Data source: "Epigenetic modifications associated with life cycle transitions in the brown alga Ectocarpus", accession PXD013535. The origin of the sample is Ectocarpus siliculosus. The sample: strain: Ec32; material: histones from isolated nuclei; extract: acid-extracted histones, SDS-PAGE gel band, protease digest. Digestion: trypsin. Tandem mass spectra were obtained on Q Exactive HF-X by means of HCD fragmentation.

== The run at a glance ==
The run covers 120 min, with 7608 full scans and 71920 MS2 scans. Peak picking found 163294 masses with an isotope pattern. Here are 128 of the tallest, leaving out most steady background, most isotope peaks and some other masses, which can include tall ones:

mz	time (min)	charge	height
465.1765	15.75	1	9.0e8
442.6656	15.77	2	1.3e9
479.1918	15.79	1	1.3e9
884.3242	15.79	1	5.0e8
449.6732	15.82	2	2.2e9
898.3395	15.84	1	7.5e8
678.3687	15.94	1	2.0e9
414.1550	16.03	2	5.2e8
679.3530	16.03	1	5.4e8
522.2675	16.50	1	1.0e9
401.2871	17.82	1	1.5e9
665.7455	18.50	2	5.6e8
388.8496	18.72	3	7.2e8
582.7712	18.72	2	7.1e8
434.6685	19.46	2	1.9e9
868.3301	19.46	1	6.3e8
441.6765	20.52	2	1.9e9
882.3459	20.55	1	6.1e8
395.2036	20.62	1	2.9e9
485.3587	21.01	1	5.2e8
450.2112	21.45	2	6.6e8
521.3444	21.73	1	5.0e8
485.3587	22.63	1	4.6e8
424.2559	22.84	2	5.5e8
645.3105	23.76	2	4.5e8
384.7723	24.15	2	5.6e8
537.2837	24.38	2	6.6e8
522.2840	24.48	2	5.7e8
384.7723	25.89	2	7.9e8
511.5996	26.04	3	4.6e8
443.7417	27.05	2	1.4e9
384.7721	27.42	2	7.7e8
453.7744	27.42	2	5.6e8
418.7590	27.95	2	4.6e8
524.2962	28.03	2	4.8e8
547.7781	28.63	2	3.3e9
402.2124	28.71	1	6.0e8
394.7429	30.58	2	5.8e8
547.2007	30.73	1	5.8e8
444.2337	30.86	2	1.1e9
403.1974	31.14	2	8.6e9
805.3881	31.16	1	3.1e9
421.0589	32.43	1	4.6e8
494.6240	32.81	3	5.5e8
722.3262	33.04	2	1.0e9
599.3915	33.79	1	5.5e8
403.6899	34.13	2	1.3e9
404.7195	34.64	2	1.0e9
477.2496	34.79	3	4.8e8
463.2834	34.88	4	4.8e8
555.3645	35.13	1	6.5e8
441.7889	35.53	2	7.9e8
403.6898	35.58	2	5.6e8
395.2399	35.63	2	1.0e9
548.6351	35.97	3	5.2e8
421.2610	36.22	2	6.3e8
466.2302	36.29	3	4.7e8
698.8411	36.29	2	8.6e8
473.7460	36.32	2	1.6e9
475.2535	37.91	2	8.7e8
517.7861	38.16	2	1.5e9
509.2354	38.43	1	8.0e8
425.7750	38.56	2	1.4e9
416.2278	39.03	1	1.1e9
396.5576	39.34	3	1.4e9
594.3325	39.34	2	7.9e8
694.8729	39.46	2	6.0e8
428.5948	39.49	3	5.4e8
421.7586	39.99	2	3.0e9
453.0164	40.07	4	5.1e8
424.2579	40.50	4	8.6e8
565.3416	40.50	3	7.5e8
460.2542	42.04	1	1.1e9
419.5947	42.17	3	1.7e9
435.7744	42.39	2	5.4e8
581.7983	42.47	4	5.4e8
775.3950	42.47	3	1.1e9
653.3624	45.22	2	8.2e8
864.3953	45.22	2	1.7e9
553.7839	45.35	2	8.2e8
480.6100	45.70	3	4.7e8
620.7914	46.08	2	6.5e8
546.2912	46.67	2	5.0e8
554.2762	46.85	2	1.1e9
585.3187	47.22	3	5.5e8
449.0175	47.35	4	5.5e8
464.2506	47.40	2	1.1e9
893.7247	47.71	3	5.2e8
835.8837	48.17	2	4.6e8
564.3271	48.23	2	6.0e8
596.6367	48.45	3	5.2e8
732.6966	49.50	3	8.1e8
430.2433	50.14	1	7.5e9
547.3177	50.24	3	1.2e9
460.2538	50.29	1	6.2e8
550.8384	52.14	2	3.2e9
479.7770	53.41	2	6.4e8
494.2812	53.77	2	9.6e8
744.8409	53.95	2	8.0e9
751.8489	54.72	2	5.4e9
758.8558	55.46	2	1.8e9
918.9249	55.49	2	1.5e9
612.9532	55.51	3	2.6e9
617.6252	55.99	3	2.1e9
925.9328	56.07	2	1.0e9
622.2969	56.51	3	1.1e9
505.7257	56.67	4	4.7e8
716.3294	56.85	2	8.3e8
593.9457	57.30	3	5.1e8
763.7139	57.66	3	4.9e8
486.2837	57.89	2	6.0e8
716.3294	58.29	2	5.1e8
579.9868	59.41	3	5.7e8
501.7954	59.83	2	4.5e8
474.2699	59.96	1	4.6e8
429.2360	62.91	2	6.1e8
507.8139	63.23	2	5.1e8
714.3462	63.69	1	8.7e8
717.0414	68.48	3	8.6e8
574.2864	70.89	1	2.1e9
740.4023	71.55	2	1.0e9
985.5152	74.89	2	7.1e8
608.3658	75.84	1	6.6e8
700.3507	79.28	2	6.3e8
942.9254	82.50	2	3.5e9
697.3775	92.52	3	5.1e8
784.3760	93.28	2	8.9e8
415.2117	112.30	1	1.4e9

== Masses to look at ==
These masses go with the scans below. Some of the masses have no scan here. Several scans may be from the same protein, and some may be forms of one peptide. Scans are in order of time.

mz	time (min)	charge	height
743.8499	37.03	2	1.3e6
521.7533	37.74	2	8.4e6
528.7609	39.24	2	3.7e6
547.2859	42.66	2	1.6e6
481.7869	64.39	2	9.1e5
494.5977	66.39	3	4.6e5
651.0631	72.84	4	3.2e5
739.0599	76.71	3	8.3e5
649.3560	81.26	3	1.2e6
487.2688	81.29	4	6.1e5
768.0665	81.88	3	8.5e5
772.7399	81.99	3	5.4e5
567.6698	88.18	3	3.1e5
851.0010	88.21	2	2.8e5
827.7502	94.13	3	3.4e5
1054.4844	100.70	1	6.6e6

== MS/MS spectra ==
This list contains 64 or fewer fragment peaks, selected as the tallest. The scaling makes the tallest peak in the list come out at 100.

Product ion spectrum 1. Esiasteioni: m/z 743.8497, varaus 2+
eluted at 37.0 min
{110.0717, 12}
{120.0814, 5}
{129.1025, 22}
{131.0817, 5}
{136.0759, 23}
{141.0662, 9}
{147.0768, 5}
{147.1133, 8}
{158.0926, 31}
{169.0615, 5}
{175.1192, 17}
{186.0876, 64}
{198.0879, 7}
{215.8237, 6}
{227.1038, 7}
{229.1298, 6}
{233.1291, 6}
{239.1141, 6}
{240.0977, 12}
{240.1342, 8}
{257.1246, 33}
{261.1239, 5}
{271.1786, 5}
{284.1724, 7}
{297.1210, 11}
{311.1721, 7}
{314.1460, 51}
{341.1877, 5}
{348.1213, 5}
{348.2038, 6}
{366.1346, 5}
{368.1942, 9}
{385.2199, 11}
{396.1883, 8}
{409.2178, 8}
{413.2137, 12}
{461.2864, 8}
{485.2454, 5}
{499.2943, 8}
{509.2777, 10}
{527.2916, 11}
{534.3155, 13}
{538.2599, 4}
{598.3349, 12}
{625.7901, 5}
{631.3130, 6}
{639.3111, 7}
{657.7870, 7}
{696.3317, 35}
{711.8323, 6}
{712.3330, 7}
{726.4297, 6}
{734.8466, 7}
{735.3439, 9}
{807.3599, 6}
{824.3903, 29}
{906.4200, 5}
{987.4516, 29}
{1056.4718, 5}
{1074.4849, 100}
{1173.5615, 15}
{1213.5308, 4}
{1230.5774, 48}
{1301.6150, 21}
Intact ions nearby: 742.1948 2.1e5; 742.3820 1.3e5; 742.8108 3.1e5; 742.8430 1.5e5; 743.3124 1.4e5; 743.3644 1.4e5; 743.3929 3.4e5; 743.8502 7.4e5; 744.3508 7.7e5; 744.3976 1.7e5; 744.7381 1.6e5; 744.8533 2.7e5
Possible identities:
1. NAAGVSYQGTEAYR	very strong, 99%
Protein: Peptidyl-prolyl cis-trans isomerase (Esi_0042_0094, D7G0Y5)
Fragment annotation:
1074.4849 → y9
186.0876 → b2
314.1460 → b4
1230.5774 → y11
696.3317 → y6
257.1246 → b3
158.0926 → a2
824.3903 → y7
987.4516 → y8
136.0759 → immonium Y
1301.6150 → y12
175.1192 → y1
1173.5615 → y10
240.0977 → b3-NH3
413.2137 → b5
385.2199 → a5
297.1210 → b4-NH3
735.3439 → p-NH3++
409.2178 → y3
396.1883 → b5-NH3
734.8466 → p-H2O++
639.3111 → y5
807.3599 → y7-NH3
229.1298 → a3
239.1141 → b3-H2O
1056.4718 → y9-H2O
169.0615 → b2-NH3
538.2599 → y4

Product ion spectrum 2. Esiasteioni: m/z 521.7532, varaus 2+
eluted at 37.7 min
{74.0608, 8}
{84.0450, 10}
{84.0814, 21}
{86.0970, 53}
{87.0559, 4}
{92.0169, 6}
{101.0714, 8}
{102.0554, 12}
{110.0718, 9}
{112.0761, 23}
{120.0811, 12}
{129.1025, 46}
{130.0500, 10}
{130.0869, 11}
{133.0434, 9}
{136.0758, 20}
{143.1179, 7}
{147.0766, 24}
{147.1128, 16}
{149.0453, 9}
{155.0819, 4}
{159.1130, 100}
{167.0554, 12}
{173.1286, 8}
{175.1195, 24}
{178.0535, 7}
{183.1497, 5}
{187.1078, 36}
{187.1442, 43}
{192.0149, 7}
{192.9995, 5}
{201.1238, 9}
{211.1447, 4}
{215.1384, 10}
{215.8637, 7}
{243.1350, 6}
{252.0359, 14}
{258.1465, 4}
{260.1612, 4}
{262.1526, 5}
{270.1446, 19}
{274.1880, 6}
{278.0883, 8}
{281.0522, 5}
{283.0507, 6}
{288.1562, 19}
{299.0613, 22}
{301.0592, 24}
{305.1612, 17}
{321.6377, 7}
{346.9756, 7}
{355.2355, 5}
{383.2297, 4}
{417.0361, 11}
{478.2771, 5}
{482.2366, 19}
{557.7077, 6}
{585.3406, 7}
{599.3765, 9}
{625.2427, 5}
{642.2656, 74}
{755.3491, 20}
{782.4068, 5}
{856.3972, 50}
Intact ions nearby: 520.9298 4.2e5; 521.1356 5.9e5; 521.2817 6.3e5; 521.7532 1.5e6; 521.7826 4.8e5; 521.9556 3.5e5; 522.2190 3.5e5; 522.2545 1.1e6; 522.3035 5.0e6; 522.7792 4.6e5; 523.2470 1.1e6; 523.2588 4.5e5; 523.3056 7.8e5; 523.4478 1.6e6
Possible identities:
1. SVTIC[Carbamidomethyl]GYSR	very strong, 99%
Protein: Glucose-6-phosphate 1-dehydrogenase (G6PDH, D7FLD0)
Fragment annotation:
159.1130 → a2
642.2656 → y5
86.0970 → immonium L/I
856.3972 → y7
187.1442 → int. TI-CO
187.1078 → b2
175.1195 → y1
136.0758 → immonium Y
755.3491 → y6
288.1562 → b3
482.2366 → y4
270.1446 → b3-H2O
215.1384 → int. TI
201.1238 → int. VT
133.0434 → immonium C(cam)
74.0608 → immonium T
173.1286 → int. VT-CO
321.6377 → y5++
625.2427 → y5-NH3
262.1526 → y2
260.1612 → a3
383.2297 → b4-H2O

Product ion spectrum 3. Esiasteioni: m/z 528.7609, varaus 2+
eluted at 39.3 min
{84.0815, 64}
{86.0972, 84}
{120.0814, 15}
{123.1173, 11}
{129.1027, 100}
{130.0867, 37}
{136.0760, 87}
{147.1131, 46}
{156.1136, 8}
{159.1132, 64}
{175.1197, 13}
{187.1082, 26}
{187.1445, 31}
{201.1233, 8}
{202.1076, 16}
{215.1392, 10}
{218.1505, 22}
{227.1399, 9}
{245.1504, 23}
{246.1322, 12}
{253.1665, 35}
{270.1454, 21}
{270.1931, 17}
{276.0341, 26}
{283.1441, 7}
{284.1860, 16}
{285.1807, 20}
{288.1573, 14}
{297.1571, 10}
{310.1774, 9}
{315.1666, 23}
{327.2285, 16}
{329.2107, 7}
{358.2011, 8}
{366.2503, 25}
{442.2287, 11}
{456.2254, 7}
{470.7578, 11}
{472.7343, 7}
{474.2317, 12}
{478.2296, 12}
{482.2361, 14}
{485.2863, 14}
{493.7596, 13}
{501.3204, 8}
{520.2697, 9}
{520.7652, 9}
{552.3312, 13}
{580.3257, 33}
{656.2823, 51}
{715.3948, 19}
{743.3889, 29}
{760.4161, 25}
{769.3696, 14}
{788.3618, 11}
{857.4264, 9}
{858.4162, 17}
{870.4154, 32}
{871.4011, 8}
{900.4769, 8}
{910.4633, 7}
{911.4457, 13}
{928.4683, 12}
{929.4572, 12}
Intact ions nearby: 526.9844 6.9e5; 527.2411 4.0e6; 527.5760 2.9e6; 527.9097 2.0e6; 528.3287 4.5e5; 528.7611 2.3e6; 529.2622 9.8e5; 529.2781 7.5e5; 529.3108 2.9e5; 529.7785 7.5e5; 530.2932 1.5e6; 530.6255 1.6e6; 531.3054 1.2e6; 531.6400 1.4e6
Compared with scan 2, the neutral mass is about 14.02 Da heavier. Recurring here: that scan's b2, b3, y1 and y4. Moved by the same mass: that scan's y5 to 656.2823, y6 to 769.3696, y7 to 870.4154.
Possible identities:
1. SVTIC[Propionamide]GYSR	strong, 90%
Protein: Glucose-6-phosphate 1-dehydrogenase (G6PDH, D7FLD0)
Fragment annotation:
136.0760 → immonium Y
86.0972 → immonium L/I
159.1132 → a2
656.2823 → y5
870.4154 → y7
187.1082 → b2
270.1454 → b3-H2O
482.2361 → y4
288.1573 → b3
769.3696 → y6
175.1197 → y1

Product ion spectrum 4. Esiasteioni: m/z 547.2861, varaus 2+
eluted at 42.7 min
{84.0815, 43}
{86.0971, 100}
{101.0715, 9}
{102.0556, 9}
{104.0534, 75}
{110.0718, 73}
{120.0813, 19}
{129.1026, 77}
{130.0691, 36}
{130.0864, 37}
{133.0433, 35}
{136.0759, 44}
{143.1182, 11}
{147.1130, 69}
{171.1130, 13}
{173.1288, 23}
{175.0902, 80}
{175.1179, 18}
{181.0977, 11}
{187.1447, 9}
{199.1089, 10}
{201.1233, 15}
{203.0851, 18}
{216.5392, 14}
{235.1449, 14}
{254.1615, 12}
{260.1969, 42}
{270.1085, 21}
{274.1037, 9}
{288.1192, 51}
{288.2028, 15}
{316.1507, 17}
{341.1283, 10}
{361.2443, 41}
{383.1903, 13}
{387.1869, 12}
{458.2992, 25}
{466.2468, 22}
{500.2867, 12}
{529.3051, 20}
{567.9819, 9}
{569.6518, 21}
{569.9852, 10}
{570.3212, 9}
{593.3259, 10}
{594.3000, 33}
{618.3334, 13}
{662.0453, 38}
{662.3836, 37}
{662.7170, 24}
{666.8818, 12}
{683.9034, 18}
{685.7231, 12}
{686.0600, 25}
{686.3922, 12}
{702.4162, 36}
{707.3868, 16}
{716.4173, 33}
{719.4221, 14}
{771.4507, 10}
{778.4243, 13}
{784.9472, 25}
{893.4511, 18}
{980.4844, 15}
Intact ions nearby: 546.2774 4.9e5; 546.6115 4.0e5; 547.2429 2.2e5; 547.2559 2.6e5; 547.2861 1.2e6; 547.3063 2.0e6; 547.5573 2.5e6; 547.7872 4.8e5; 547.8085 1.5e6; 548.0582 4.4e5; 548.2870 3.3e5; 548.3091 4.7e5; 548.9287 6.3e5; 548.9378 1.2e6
Possible identities:
1. LSDALQGYAR	very strong, 99%
Protein: digalactosyldiacylglycerol synthase (DGD, D8LMN5)
Fragment annotation:
86.0971 → immonium L/I
136.0759 → immonium Y
594.3000 → y5
173.1288 → a2
466.2468 → y4
175.1179 → y1
893.4511 → y8
316.1507 → b3
707.3868 → y6
201.1233 → b2
980.4844 → y9
778.4243 → y7
387.1869 → b4
274.1037 → int. SDA
101.0715 → immonium Q

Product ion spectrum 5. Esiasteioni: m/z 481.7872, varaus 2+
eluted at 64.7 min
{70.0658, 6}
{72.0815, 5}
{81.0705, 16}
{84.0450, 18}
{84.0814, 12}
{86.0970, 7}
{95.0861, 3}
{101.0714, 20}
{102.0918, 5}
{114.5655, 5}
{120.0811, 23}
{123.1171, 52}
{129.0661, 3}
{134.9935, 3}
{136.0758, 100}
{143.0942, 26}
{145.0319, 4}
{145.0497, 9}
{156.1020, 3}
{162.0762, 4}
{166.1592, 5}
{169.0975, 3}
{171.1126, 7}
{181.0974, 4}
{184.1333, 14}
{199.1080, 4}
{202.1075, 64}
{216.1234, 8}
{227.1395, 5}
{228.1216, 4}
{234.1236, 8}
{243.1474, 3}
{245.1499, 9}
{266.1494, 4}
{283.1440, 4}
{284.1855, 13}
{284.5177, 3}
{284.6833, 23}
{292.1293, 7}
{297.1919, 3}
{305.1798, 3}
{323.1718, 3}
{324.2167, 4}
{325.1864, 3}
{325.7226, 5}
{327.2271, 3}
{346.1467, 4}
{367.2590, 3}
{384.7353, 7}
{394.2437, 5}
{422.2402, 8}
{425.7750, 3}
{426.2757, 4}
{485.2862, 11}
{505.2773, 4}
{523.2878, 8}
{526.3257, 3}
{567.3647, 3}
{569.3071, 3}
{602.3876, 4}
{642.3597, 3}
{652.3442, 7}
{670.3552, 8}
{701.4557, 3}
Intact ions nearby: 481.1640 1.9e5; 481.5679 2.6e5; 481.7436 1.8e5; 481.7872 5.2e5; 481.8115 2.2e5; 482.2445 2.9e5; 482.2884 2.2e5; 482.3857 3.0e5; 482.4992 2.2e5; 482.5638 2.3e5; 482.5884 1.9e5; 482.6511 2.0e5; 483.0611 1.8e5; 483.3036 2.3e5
Possible identities:
1. NFVALITGK	strong, 90%
Protein: Peptidyl-prolyl cis-trans isomerase (Esi_0042_0094, D7G0Y5)
Fragment annotation:
120.0811 → immonium F
84.0814 → immonium K-NH3
234.1236 → a2
86.0970 → immonium L/I
72.0815 → immonium V
602.3876 → y6
305.1798 → y3
701.4557 → y7

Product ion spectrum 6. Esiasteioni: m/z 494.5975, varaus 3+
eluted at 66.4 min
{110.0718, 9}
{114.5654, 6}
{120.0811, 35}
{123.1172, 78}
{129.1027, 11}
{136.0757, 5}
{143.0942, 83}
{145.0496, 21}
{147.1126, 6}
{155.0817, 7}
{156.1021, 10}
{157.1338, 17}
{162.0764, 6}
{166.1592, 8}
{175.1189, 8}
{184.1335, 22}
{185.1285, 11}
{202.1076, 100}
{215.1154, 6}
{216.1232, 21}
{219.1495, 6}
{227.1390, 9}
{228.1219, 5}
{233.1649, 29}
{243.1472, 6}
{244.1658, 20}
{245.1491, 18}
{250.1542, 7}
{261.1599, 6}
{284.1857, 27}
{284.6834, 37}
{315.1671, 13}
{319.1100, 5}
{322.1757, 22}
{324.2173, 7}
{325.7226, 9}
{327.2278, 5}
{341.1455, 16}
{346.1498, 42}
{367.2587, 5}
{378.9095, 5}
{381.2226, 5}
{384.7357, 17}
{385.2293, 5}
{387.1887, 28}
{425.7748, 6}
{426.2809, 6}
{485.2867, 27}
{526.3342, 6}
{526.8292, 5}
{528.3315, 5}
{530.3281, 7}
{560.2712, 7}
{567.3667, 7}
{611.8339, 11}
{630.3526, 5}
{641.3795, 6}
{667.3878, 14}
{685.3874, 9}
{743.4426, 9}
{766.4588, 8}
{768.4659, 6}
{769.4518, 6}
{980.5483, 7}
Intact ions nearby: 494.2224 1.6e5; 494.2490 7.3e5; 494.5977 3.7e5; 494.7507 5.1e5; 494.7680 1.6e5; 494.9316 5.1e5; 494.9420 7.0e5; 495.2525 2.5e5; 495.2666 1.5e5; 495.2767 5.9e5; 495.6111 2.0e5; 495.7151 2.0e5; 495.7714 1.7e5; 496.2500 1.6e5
Possible identities:
1. IAEGMDVVHLIER	strong, 90%
Protein: Peptidyl-prolyl cis-trans isomerase (Esi_0042_0094, D7G0Y5)
Fragment annotation:
157.1338 → a2
667.3878 → y5
185.1285 → b2
110.0718 → immonium H
766.4588 → y6
175.1189 → y1
980.5483 → y8
530.3281 → y4

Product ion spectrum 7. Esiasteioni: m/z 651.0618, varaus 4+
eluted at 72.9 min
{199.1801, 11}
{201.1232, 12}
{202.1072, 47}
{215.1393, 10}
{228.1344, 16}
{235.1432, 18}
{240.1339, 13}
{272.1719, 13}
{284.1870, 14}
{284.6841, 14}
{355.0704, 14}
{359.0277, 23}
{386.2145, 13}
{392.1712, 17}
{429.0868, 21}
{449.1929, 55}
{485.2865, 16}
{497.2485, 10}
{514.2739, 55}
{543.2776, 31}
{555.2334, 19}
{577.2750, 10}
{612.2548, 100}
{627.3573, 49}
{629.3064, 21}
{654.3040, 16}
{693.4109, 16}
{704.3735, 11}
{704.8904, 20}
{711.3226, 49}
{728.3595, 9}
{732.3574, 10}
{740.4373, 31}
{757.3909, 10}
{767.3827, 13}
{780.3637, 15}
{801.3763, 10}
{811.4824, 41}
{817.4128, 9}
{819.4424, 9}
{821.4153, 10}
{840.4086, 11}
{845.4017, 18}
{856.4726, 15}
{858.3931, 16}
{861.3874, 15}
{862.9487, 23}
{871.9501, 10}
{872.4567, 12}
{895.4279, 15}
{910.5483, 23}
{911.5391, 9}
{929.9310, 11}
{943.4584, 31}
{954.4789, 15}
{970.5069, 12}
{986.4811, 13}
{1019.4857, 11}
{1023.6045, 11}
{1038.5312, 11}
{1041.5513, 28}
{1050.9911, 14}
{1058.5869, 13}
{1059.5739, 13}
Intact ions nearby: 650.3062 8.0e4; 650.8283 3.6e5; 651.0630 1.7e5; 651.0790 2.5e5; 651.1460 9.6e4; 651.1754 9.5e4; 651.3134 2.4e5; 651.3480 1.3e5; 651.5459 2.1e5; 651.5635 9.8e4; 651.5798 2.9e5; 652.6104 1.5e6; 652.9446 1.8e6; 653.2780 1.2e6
Possible identities:
1. VQEMDLPVSFHDAIDHAELGSYK	strong, 90%
Protein: digalactosyldiacylglycerol synthase (DGD, D8LMN5)
Fragment annotation:
943.4584 → y17++
629.3064 → y17+++
845.4017 → y15++
228.1344 → b2
895.4279 → b8-NH3
767.3827 → y7
1019.4857 → y9
728.3595 → y13++

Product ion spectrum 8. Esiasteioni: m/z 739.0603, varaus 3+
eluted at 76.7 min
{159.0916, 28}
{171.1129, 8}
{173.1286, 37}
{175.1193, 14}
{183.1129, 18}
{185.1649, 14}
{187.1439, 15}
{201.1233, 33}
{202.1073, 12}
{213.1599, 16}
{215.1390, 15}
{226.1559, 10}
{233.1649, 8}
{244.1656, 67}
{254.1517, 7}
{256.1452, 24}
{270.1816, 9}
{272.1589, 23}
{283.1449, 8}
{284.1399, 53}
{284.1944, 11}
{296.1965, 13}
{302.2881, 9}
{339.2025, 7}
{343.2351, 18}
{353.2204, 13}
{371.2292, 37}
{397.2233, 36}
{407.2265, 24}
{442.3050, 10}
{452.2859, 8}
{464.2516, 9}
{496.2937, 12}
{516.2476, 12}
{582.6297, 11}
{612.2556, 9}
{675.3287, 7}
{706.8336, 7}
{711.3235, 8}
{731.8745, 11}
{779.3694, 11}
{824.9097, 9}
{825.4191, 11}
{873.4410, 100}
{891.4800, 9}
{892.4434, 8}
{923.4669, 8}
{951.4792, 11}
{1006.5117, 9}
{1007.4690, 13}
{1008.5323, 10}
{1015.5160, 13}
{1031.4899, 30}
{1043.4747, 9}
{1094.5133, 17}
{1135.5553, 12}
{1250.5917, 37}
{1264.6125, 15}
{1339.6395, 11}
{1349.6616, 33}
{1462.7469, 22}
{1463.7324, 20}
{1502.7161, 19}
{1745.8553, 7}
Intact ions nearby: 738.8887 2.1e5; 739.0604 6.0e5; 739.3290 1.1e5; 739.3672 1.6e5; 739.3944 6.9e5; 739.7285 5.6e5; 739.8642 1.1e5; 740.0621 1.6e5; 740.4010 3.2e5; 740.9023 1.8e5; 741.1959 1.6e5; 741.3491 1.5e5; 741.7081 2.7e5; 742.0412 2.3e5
Possible identities:
1. VTLGVPWLVDEDQEKVYPK	very strong, 99%
Protein: digalactosyldiacylglycerol synthase (DGD, D8LMN5)
Fragment annotation:
873.4410 → y14++
244.1656 → y2
284.1399 → int. PW
371.2292 → b4
173.1286 → a2
1250.5917 → y10
397.2233 → int. PWL
201.1233 → b2
1349.6616 → y11
159.0916 → immonium W
407.2265 → y3
256.1452 → int. PW-CO
272.1589 → int. TLG
1462.7469 → y12
183.1129 → b2-H2O
343.2351 → a4
187.1439 → int. TL-CO
215.1390 → int. TL
296.1965 → b3-H2O
353.2204 → b4-H2O
496.2937 → int. VPWL
1135.5553 → y9
731.8745 → y12++
951.4792 → y16++
226.1559 → y2-H2O
270.1816 → int. LGV
1006.5117 → y8
824.9097 → y13++
891.4800 → y7
171.1129 → int. LG
452.2859 → b5-H2O
1745.8553 → y14
675.3287 → y11++
Looks chimeric with: LVAVSDIFEEAGAR (2+), giving y1 175.1193, b2 213.1599, b3 284.1944, y7 779.3694, y8 892.4434, y10 1094.5133, y12 1264.6125

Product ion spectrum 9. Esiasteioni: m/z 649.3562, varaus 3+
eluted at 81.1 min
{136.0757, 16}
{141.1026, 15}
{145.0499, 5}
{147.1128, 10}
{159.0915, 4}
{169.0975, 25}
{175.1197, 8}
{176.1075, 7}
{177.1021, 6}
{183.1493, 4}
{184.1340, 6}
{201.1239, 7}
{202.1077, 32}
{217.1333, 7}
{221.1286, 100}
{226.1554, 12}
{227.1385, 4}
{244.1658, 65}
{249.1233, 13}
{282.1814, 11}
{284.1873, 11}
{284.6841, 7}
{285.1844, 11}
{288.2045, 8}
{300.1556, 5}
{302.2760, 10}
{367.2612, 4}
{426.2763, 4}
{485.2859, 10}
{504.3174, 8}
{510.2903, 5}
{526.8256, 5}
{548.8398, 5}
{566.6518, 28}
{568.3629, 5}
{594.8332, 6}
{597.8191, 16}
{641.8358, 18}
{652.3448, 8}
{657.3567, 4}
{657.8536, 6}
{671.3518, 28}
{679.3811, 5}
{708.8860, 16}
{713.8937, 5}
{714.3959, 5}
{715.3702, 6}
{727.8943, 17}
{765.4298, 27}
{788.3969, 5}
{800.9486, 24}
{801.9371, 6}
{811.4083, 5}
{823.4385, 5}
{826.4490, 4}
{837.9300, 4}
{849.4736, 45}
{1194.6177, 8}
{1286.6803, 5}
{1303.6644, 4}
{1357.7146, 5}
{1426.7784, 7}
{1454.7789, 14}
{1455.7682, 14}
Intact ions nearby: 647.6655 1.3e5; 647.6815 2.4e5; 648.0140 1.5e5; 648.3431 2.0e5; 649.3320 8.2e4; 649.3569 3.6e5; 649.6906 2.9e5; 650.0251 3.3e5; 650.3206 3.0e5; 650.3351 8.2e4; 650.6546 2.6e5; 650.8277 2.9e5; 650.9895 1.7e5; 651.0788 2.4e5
Possible identities:
1. TFPALLDLYRHDFLPK	very strong, 99%
Protein: Glucose-6-phosphate 1-dehydrogenase (G6PDH, D7FLD0)
Fragment annotation:
221.1286 → a2
244.1658 → y2
849.4736 → y14++
566.6518 → y14+++
765.4298 → y12++
169.0975 → int. PA
800.9486 → y13++
136.0757 → immonium Y
708.8860 → y11++
141.1026 → int. PA-CO
249.1233 → b2
226.1554 → y2-H2O
282.1814 → int. PAL
147.1128 → y1
504.3174 → y4
652.3448 → y10++
594.8332 → y9++
510.2903 → int. PALLD
227.1385 → y2-NH3

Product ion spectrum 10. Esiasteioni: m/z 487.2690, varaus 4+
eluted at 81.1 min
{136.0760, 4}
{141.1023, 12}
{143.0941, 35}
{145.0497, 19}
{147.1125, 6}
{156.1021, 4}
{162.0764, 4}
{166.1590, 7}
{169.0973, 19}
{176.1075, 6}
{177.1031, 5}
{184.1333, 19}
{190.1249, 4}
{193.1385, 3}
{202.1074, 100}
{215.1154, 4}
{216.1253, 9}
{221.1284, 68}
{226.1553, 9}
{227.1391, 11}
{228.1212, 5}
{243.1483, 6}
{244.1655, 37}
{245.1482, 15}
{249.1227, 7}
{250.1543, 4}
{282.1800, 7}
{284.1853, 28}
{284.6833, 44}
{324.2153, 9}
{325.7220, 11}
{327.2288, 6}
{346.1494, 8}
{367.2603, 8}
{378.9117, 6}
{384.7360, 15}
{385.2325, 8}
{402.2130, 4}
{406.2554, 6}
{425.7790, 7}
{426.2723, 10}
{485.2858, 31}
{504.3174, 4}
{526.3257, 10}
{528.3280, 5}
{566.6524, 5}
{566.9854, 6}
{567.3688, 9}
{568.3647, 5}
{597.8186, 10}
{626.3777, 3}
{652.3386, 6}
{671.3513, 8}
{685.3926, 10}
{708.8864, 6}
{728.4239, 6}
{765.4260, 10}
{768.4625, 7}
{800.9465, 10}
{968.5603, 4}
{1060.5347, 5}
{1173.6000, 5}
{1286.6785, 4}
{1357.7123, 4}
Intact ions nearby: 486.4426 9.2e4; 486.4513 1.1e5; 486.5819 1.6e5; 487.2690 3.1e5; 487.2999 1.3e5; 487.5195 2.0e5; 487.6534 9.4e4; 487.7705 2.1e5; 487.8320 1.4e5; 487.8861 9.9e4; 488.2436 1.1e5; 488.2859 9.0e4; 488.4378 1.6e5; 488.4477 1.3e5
The same neutral mass as scan 9, at another charge and at about the same time. Shared peaks include that scan's y1, y2, y4, y10++, y11++, y12++, y13++ and y14+++.
Possible identities:
1. TFPALLDLYRHDFLPK	very strong, 99%
Protein: Glucose-6-phosphate 1-dehydrogenase (G6PDH, D7FLD0)
Fragment annotation:
221.1284 → a2
244.1655 → y2
227.1391 → y2-NH3
800.9465 → y13++
765.4260 → y12++
226.1553 → y2-H2O
282.1800 → int. PAL
249.1227 → b2
708.8864 → y11++
566.9854 → y14+++ isotope
147.1125 → y1
652.3386 → y10++
566.6524 → y14+++
136.0760 → immonium Y
504.3174 → y4

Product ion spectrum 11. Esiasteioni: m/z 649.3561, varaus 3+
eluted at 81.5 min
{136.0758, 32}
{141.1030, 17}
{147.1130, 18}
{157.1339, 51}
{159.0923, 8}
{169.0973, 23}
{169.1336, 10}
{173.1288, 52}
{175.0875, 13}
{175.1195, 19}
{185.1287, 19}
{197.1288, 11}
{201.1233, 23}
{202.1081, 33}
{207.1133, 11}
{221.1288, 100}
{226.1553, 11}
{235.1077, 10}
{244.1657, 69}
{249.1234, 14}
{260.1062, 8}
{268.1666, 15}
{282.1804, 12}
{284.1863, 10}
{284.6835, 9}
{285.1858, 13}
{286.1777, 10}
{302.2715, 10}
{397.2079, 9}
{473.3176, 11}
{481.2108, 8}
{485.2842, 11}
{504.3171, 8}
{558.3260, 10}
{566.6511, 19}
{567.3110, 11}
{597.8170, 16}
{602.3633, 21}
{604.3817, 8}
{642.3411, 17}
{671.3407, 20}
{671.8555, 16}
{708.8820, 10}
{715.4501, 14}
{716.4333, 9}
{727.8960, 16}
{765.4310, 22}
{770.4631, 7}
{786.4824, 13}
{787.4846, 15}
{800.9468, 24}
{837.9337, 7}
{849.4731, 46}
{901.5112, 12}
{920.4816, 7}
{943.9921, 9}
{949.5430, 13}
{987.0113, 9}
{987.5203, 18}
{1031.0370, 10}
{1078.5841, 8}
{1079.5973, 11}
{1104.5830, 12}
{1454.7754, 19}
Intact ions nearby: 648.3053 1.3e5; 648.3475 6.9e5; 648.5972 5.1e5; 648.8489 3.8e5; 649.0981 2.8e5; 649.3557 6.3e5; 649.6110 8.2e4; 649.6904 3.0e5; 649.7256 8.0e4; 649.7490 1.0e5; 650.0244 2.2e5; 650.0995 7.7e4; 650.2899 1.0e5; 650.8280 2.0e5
The same precursor as scan 9 and at about the same time. Recurring here: that scan's y1, y2, y4, y11++, y12++, y13++, y14++ and y14+++.
Possible identities:
1. TFPALLDLYRHDFLPK	strong, 90%
Protein: Glucose-6-phosphate 1-dehydrogenase (G6PDH, D7FLD0)
Fragment annotation:
221.1288 → a2
244.1657 → y2
849.4731 → y14++
136.0758 → immonium Y
800.9468 → y13++
765.4310 → y12++
566.6511 → y14+++
147.1130 → y1
249.1234 → b2
282.1804 → int. PAL
226.1553 → y2-H2O
708.8820 → y11++
504.3171 → y4
Looks chimeric with: AITVFSPDGHLFQVEYAIEAVKR (4+), giving y1 175.1195, b2 185.1287, b3 286.1777, y4 473.3176, y5 602.3633, y6 715.4501, y7 786.4824, y8 949.5430, y9 1078.5841

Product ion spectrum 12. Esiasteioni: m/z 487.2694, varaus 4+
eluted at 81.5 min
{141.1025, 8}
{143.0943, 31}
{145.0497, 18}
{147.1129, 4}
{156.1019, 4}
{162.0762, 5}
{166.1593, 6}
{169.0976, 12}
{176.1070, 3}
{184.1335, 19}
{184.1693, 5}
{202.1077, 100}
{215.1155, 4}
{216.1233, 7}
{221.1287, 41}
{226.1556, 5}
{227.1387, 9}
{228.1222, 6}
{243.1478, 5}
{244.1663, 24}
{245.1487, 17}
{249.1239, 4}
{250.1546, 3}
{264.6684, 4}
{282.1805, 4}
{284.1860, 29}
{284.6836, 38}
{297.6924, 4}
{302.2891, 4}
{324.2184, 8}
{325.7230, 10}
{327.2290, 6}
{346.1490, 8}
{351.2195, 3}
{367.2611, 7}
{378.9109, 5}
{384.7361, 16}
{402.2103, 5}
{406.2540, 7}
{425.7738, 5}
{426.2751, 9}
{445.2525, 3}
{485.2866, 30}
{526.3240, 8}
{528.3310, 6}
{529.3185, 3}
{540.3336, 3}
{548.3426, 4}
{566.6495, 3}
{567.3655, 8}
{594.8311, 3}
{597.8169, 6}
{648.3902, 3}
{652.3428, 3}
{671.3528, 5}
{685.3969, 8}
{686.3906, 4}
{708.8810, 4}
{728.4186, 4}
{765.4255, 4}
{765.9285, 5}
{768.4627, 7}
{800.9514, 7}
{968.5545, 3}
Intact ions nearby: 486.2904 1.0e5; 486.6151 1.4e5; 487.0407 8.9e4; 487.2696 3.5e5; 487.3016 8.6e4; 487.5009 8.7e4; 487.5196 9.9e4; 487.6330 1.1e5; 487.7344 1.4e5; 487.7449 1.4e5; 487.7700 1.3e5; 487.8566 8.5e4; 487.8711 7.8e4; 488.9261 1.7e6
Same precursor as scan 10 and at about the same time. Recurring here: that scan's b2, y1, y2, y10++, y11++, y12++, y13++ and y14+++.
Possible identities:
1. TFPALLDLYRHDFLPK	very strong, 99%
Protein: Glucose-6-phosphate 1-dehydrogenase (G6PDH, D7FLD0)
Fragment annotation:
221.1287 → a2
244.1663 → y2
227.1387 → y2-NH3
800.9514 → y13++
226.1556 → y2-H2O
765.9285 → y12++ isotope
708.8810 → y11++
147.1129 → y1
249.1239 → b2
765.4255 → y12++
652.3428 → y10++
594.8311 → y9++
566.6495 → y14+++

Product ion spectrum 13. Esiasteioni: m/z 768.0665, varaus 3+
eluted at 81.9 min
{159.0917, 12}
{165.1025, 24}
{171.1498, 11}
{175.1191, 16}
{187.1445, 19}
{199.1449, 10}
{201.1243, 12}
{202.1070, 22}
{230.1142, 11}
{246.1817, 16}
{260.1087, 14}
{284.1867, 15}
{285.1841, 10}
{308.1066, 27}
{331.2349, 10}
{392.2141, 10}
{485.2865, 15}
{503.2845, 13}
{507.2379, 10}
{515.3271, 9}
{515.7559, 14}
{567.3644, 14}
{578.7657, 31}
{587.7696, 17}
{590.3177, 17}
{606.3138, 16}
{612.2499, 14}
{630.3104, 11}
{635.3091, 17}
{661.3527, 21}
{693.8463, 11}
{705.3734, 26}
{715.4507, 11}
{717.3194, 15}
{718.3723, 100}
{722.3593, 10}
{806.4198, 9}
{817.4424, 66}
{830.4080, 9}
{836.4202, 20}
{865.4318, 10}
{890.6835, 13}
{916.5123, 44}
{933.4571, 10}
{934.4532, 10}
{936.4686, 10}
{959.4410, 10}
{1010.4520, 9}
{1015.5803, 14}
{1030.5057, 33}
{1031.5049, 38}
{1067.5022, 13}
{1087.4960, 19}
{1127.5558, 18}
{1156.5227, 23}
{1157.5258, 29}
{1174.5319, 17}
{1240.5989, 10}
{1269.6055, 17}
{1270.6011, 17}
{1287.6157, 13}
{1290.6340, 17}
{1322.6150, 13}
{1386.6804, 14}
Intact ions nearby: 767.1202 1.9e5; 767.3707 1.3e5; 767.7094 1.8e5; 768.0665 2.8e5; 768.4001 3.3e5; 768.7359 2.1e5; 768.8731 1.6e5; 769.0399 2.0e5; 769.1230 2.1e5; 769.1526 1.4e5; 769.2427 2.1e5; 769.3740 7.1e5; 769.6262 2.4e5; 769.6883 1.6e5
Possible identities:
1. SGC[Carbamidomethyl]GYLQHALSIVVVGASGDLAK	strong, 90%
Protein: Glucose-6-phosphate 1-dehydrogenase (G6PDH, D7FLD0)
Fragment annotation:
718.3723 → y8
817.4424 → y9
916.5123 → y10
578.7657 → b11-H2O++
1157.5258 → b11-H2O isotope
1156.5227 → b11-H2O
661.3527 → y7
1087.4960 → b10
587.7696 → b11++
590.3177 → y6
635.3091 → b12-H2O++
1174.5319 → b11
1270.6011 → b12-NH3
1269.6055 → b12-H2O
1015.5803 → y11
1386.6804 → b13
1287.6157 → b12
503.2845 → y5
201.1243 → y2-NH3
693.8463 → b13++
171.1498 → int. VV-CO
331.2349 → y3
199.1449 → int. VV

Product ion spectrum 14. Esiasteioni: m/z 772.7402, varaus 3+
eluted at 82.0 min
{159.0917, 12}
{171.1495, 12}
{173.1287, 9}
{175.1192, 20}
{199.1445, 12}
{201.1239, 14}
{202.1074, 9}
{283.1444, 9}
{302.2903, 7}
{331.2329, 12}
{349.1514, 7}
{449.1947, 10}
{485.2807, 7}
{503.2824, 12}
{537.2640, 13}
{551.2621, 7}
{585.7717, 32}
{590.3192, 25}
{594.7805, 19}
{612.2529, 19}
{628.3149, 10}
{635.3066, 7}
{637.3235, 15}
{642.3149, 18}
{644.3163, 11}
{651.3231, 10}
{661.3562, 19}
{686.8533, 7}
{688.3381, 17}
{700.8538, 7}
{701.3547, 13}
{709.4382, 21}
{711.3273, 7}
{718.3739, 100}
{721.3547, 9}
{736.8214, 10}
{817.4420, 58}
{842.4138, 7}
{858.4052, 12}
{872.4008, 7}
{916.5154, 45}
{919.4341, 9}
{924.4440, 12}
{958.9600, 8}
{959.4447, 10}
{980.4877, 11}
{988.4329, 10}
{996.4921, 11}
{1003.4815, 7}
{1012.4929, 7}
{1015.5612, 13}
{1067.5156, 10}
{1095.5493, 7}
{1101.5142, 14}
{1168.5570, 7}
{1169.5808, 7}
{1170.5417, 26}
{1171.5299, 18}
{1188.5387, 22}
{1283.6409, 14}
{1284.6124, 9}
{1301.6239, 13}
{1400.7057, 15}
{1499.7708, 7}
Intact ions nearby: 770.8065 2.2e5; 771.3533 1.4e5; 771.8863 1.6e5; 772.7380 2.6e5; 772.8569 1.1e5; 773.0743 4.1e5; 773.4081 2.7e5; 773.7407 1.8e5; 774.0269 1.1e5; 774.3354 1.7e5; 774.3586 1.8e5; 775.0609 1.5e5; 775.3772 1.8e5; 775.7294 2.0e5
Compared with scan 13, this peptide measures about 14.02 Da heavier. Shared peaks include scan 13's y3, y5, y6, y7, y8, y9, y10 and y11. Moved by the same mass, divided by the ion's charge: scan 13's b10 to 1101.5142, b11 to 1188.5387, b11++ to 594.7805, b12 to 1301.6239, b13 to 1400.7057.
Possible identities:
1. SGC[Propionamide]GYLQHALSIVVVGASGDLAK	moderate, 65%
2. other	very weak, 35%
Protein: Glucose-6-phosphate 1-dehydrogenase (G6PDH, D7FLD0), if the peptide is right
Fragment annotation:
718.3739 → y8
817.4420 → y9
916.5154 → y10
585.7717 → b11-H2O++
1170.5417 → b11-H2O
590.3192 → y6
1188.5387 → b11
661.3562 → y7
594.7805 → b11++
642.3149 → b12-H2O++
1171.5299 → b11-NH3
1400.7057 → b13
1101.5142 → b10
1283.6409 → b12-H2O
201.1239 → y2-NH3
701.3547 → y8-NH3
1301.6239 → b12
1015.5612 → y11
331.2329 → y3
503.2824 → y5
171.1495 → int. VV-CO
199.1445 → int. VV
644.3163 → y7-NH3
988.4329 → b9
651.3231 → b12++
1284.6124 → b12-NH3
485.2807 → y5-H2O
551.2621 → b10++
1499.7708 → b14
700.8538 → b13++

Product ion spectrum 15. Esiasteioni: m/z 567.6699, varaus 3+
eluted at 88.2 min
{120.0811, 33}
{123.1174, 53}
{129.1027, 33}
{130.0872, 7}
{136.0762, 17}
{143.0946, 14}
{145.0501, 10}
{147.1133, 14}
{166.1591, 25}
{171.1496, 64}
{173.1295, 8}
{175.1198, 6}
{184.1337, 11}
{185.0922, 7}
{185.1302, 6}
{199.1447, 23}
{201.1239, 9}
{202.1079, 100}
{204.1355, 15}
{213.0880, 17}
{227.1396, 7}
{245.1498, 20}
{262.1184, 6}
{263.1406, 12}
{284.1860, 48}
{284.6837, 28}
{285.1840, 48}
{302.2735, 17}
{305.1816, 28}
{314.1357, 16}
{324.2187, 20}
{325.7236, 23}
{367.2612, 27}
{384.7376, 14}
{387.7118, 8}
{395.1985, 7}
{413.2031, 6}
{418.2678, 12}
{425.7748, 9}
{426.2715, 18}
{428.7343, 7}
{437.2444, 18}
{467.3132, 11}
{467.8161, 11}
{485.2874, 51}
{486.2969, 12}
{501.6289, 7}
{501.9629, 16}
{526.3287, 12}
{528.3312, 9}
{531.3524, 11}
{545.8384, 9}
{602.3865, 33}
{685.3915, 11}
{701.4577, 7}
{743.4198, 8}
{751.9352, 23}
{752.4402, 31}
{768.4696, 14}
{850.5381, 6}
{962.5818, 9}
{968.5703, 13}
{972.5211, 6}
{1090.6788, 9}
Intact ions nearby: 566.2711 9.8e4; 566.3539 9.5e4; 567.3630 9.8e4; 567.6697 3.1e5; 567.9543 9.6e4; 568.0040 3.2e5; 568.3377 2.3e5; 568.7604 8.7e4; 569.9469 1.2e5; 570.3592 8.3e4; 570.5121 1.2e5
Against scan 5, the neutral mass is about 738.43 Da heavier. Shared peaks include that scan's y3, y6 and y7.
Possible identities:
1. VVPDTVKNFVALITGK	very strong, 99%
Protein: Peptidyl-prolyl cis-trans isomerase (Esi_0042_0094, D7G0Y5)
Fragment annotation:
171.1496 → a2
602.3865 → y6
120.0811 → immonium F
129.1027 → y1-H2O
752.4402 → y14++ isotope
305.1816 → y3
751.9352 → y14++
199.1447 → b2
314.1357 → int. PDT
204.1355 → y2
147.1133 → y1
418.2678 → y4
531.3524 → y5
201.1239 → y4-NH3++
545.8384 → y10++
743.4198 → y14-NH3++
130.0872 → y1-NH3
501.6289 → y14+++
701.4577 → y7
413.2031 → int. VPDT

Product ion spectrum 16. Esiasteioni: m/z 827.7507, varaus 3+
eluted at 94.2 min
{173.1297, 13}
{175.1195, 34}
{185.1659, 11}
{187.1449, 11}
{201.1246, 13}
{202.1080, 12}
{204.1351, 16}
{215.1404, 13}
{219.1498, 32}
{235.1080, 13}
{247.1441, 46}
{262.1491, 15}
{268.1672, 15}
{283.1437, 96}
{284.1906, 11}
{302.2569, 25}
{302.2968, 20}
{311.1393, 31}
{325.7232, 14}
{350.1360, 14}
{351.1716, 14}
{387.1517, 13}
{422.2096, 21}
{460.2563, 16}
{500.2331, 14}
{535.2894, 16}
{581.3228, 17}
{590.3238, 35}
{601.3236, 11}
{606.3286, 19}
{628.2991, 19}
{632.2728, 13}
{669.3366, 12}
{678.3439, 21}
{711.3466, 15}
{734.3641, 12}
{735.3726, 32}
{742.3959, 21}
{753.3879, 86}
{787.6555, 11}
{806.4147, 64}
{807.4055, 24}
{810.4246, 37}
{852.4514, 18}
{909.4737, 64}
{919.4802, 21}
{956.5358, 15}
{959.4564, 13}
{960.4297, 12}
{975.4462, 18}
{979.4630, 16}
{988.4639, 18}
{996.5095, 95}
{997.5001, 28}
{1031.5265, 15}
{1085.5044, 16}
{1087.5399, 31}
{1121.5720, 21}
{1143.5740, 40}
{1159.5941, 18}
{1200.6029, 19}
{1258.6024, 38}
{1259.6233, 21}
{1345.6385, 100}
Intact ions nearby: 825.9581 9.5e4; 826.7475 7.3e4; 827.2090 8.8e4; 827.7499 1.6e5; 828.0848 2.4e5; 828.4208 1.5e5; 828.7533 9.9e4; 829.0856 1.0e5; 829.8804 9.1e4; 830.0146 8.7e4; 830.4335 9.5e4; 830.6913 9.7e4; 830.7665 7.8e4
Possible identities:
1. VFVNPSQSEVLC[Carbamidomethyl]TTIAEALAM[Oxidation]GK	very strong, 99%
Protein: digalactosyldiacylglycerol synthase (DGD, D8LMN5)
Fragment annotation:
806.4147 → y8
247.1441 → b2
735.3726 → y7
219.1498 → a2
1087.5399 → b10
919.4802 → y9
422.2096 → y4
1121.5720 → y11
1200.6029 → b11
606.3286 → y6
988.4639 → b9
460.2563 → b4
535.2894 → y5
204.1351 → y2
956.5358 → y10-CH4SO
351.1716 → y3

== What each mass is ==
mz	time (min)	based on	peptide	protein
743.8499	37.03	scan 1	NAAGVSYQGTEAYR	Peptidyl-prolyl cis-trans isomerase (D7G0Y5)
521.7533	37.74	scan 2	SVTIC[Carbamidomethyl]GYSR	G6PDH
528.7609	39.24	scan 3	SVTIC[Propionamide]GYSR	G6PDH
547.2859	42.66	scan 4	LSDALQGYAR	DGD
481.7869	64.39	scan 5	NFVALITGK	Peptidyl-prolyl cis-trans isomerase (D7G0Y5)
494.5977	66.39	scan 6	IAEGMDVVHLIER	Peptidyl-prolyl cis-trans isomerase (D7G0Y5)
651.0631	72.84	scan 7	VQEMDLPVSFHDAIDHAELGSYK	DGD
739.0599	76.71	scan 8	VTLGVPWLVDEDQEKVYPK	DGD
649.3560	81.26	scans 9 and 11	TFPALLDLYRHDFLPK	G6PDH
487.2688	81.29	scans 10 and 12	TFPALLDLYRHDFLPK	G6PDH
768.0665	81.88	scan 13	SGC[Carbamidomethyl]GYLQHALSIVVVGASGDLAK	G6PDH
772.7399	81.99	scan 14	SGC[Propionamide]GYLQHALSIVVVGASGDLAK (uncertain)	G6PDH, if the peptide is right
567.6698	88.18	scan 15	VVPDTVKNFVALITGK	Peptidyl-prolyl cis-trans isomerase (D7G0Y5)
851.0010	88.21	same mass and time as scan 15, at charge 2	VVPDTVKNFVALITGK	Peptidyl-prolyl cis-trans isomerase (D7G0Y5)
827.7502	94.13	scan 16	VFVNPSQSEVLC[Carbamidomethyl]TTIAEALAM[Oxidation]GK	DGD
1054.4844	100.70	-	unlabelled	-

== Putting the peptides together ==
- Scans 1, 5, 6 and 15: 4 peptides of Peptidyl-prolyl cis-trans isomerase (Esi_0042_0094, D7G0Y5). These scans cover residues 123-152 and 230-242 of its 264 residues.
- Scans 2, 3, 9, 10, 11, 12 and 13: 3 peptides of Glucose-6-phosphate 1-dehydrogenase (G6PDH, D7FLD0). These scans cover residues 11-33 and 36-60 of its 529 residues. Scan 14 may belong here too.
- Scans 4, 7, 8 and 16: 4 peptides of digalactosyldiacylglycerol synthase (DGD, D8LMN5). These scans cover residues 76-94, 226-235 and 389-434 of its 579 residues.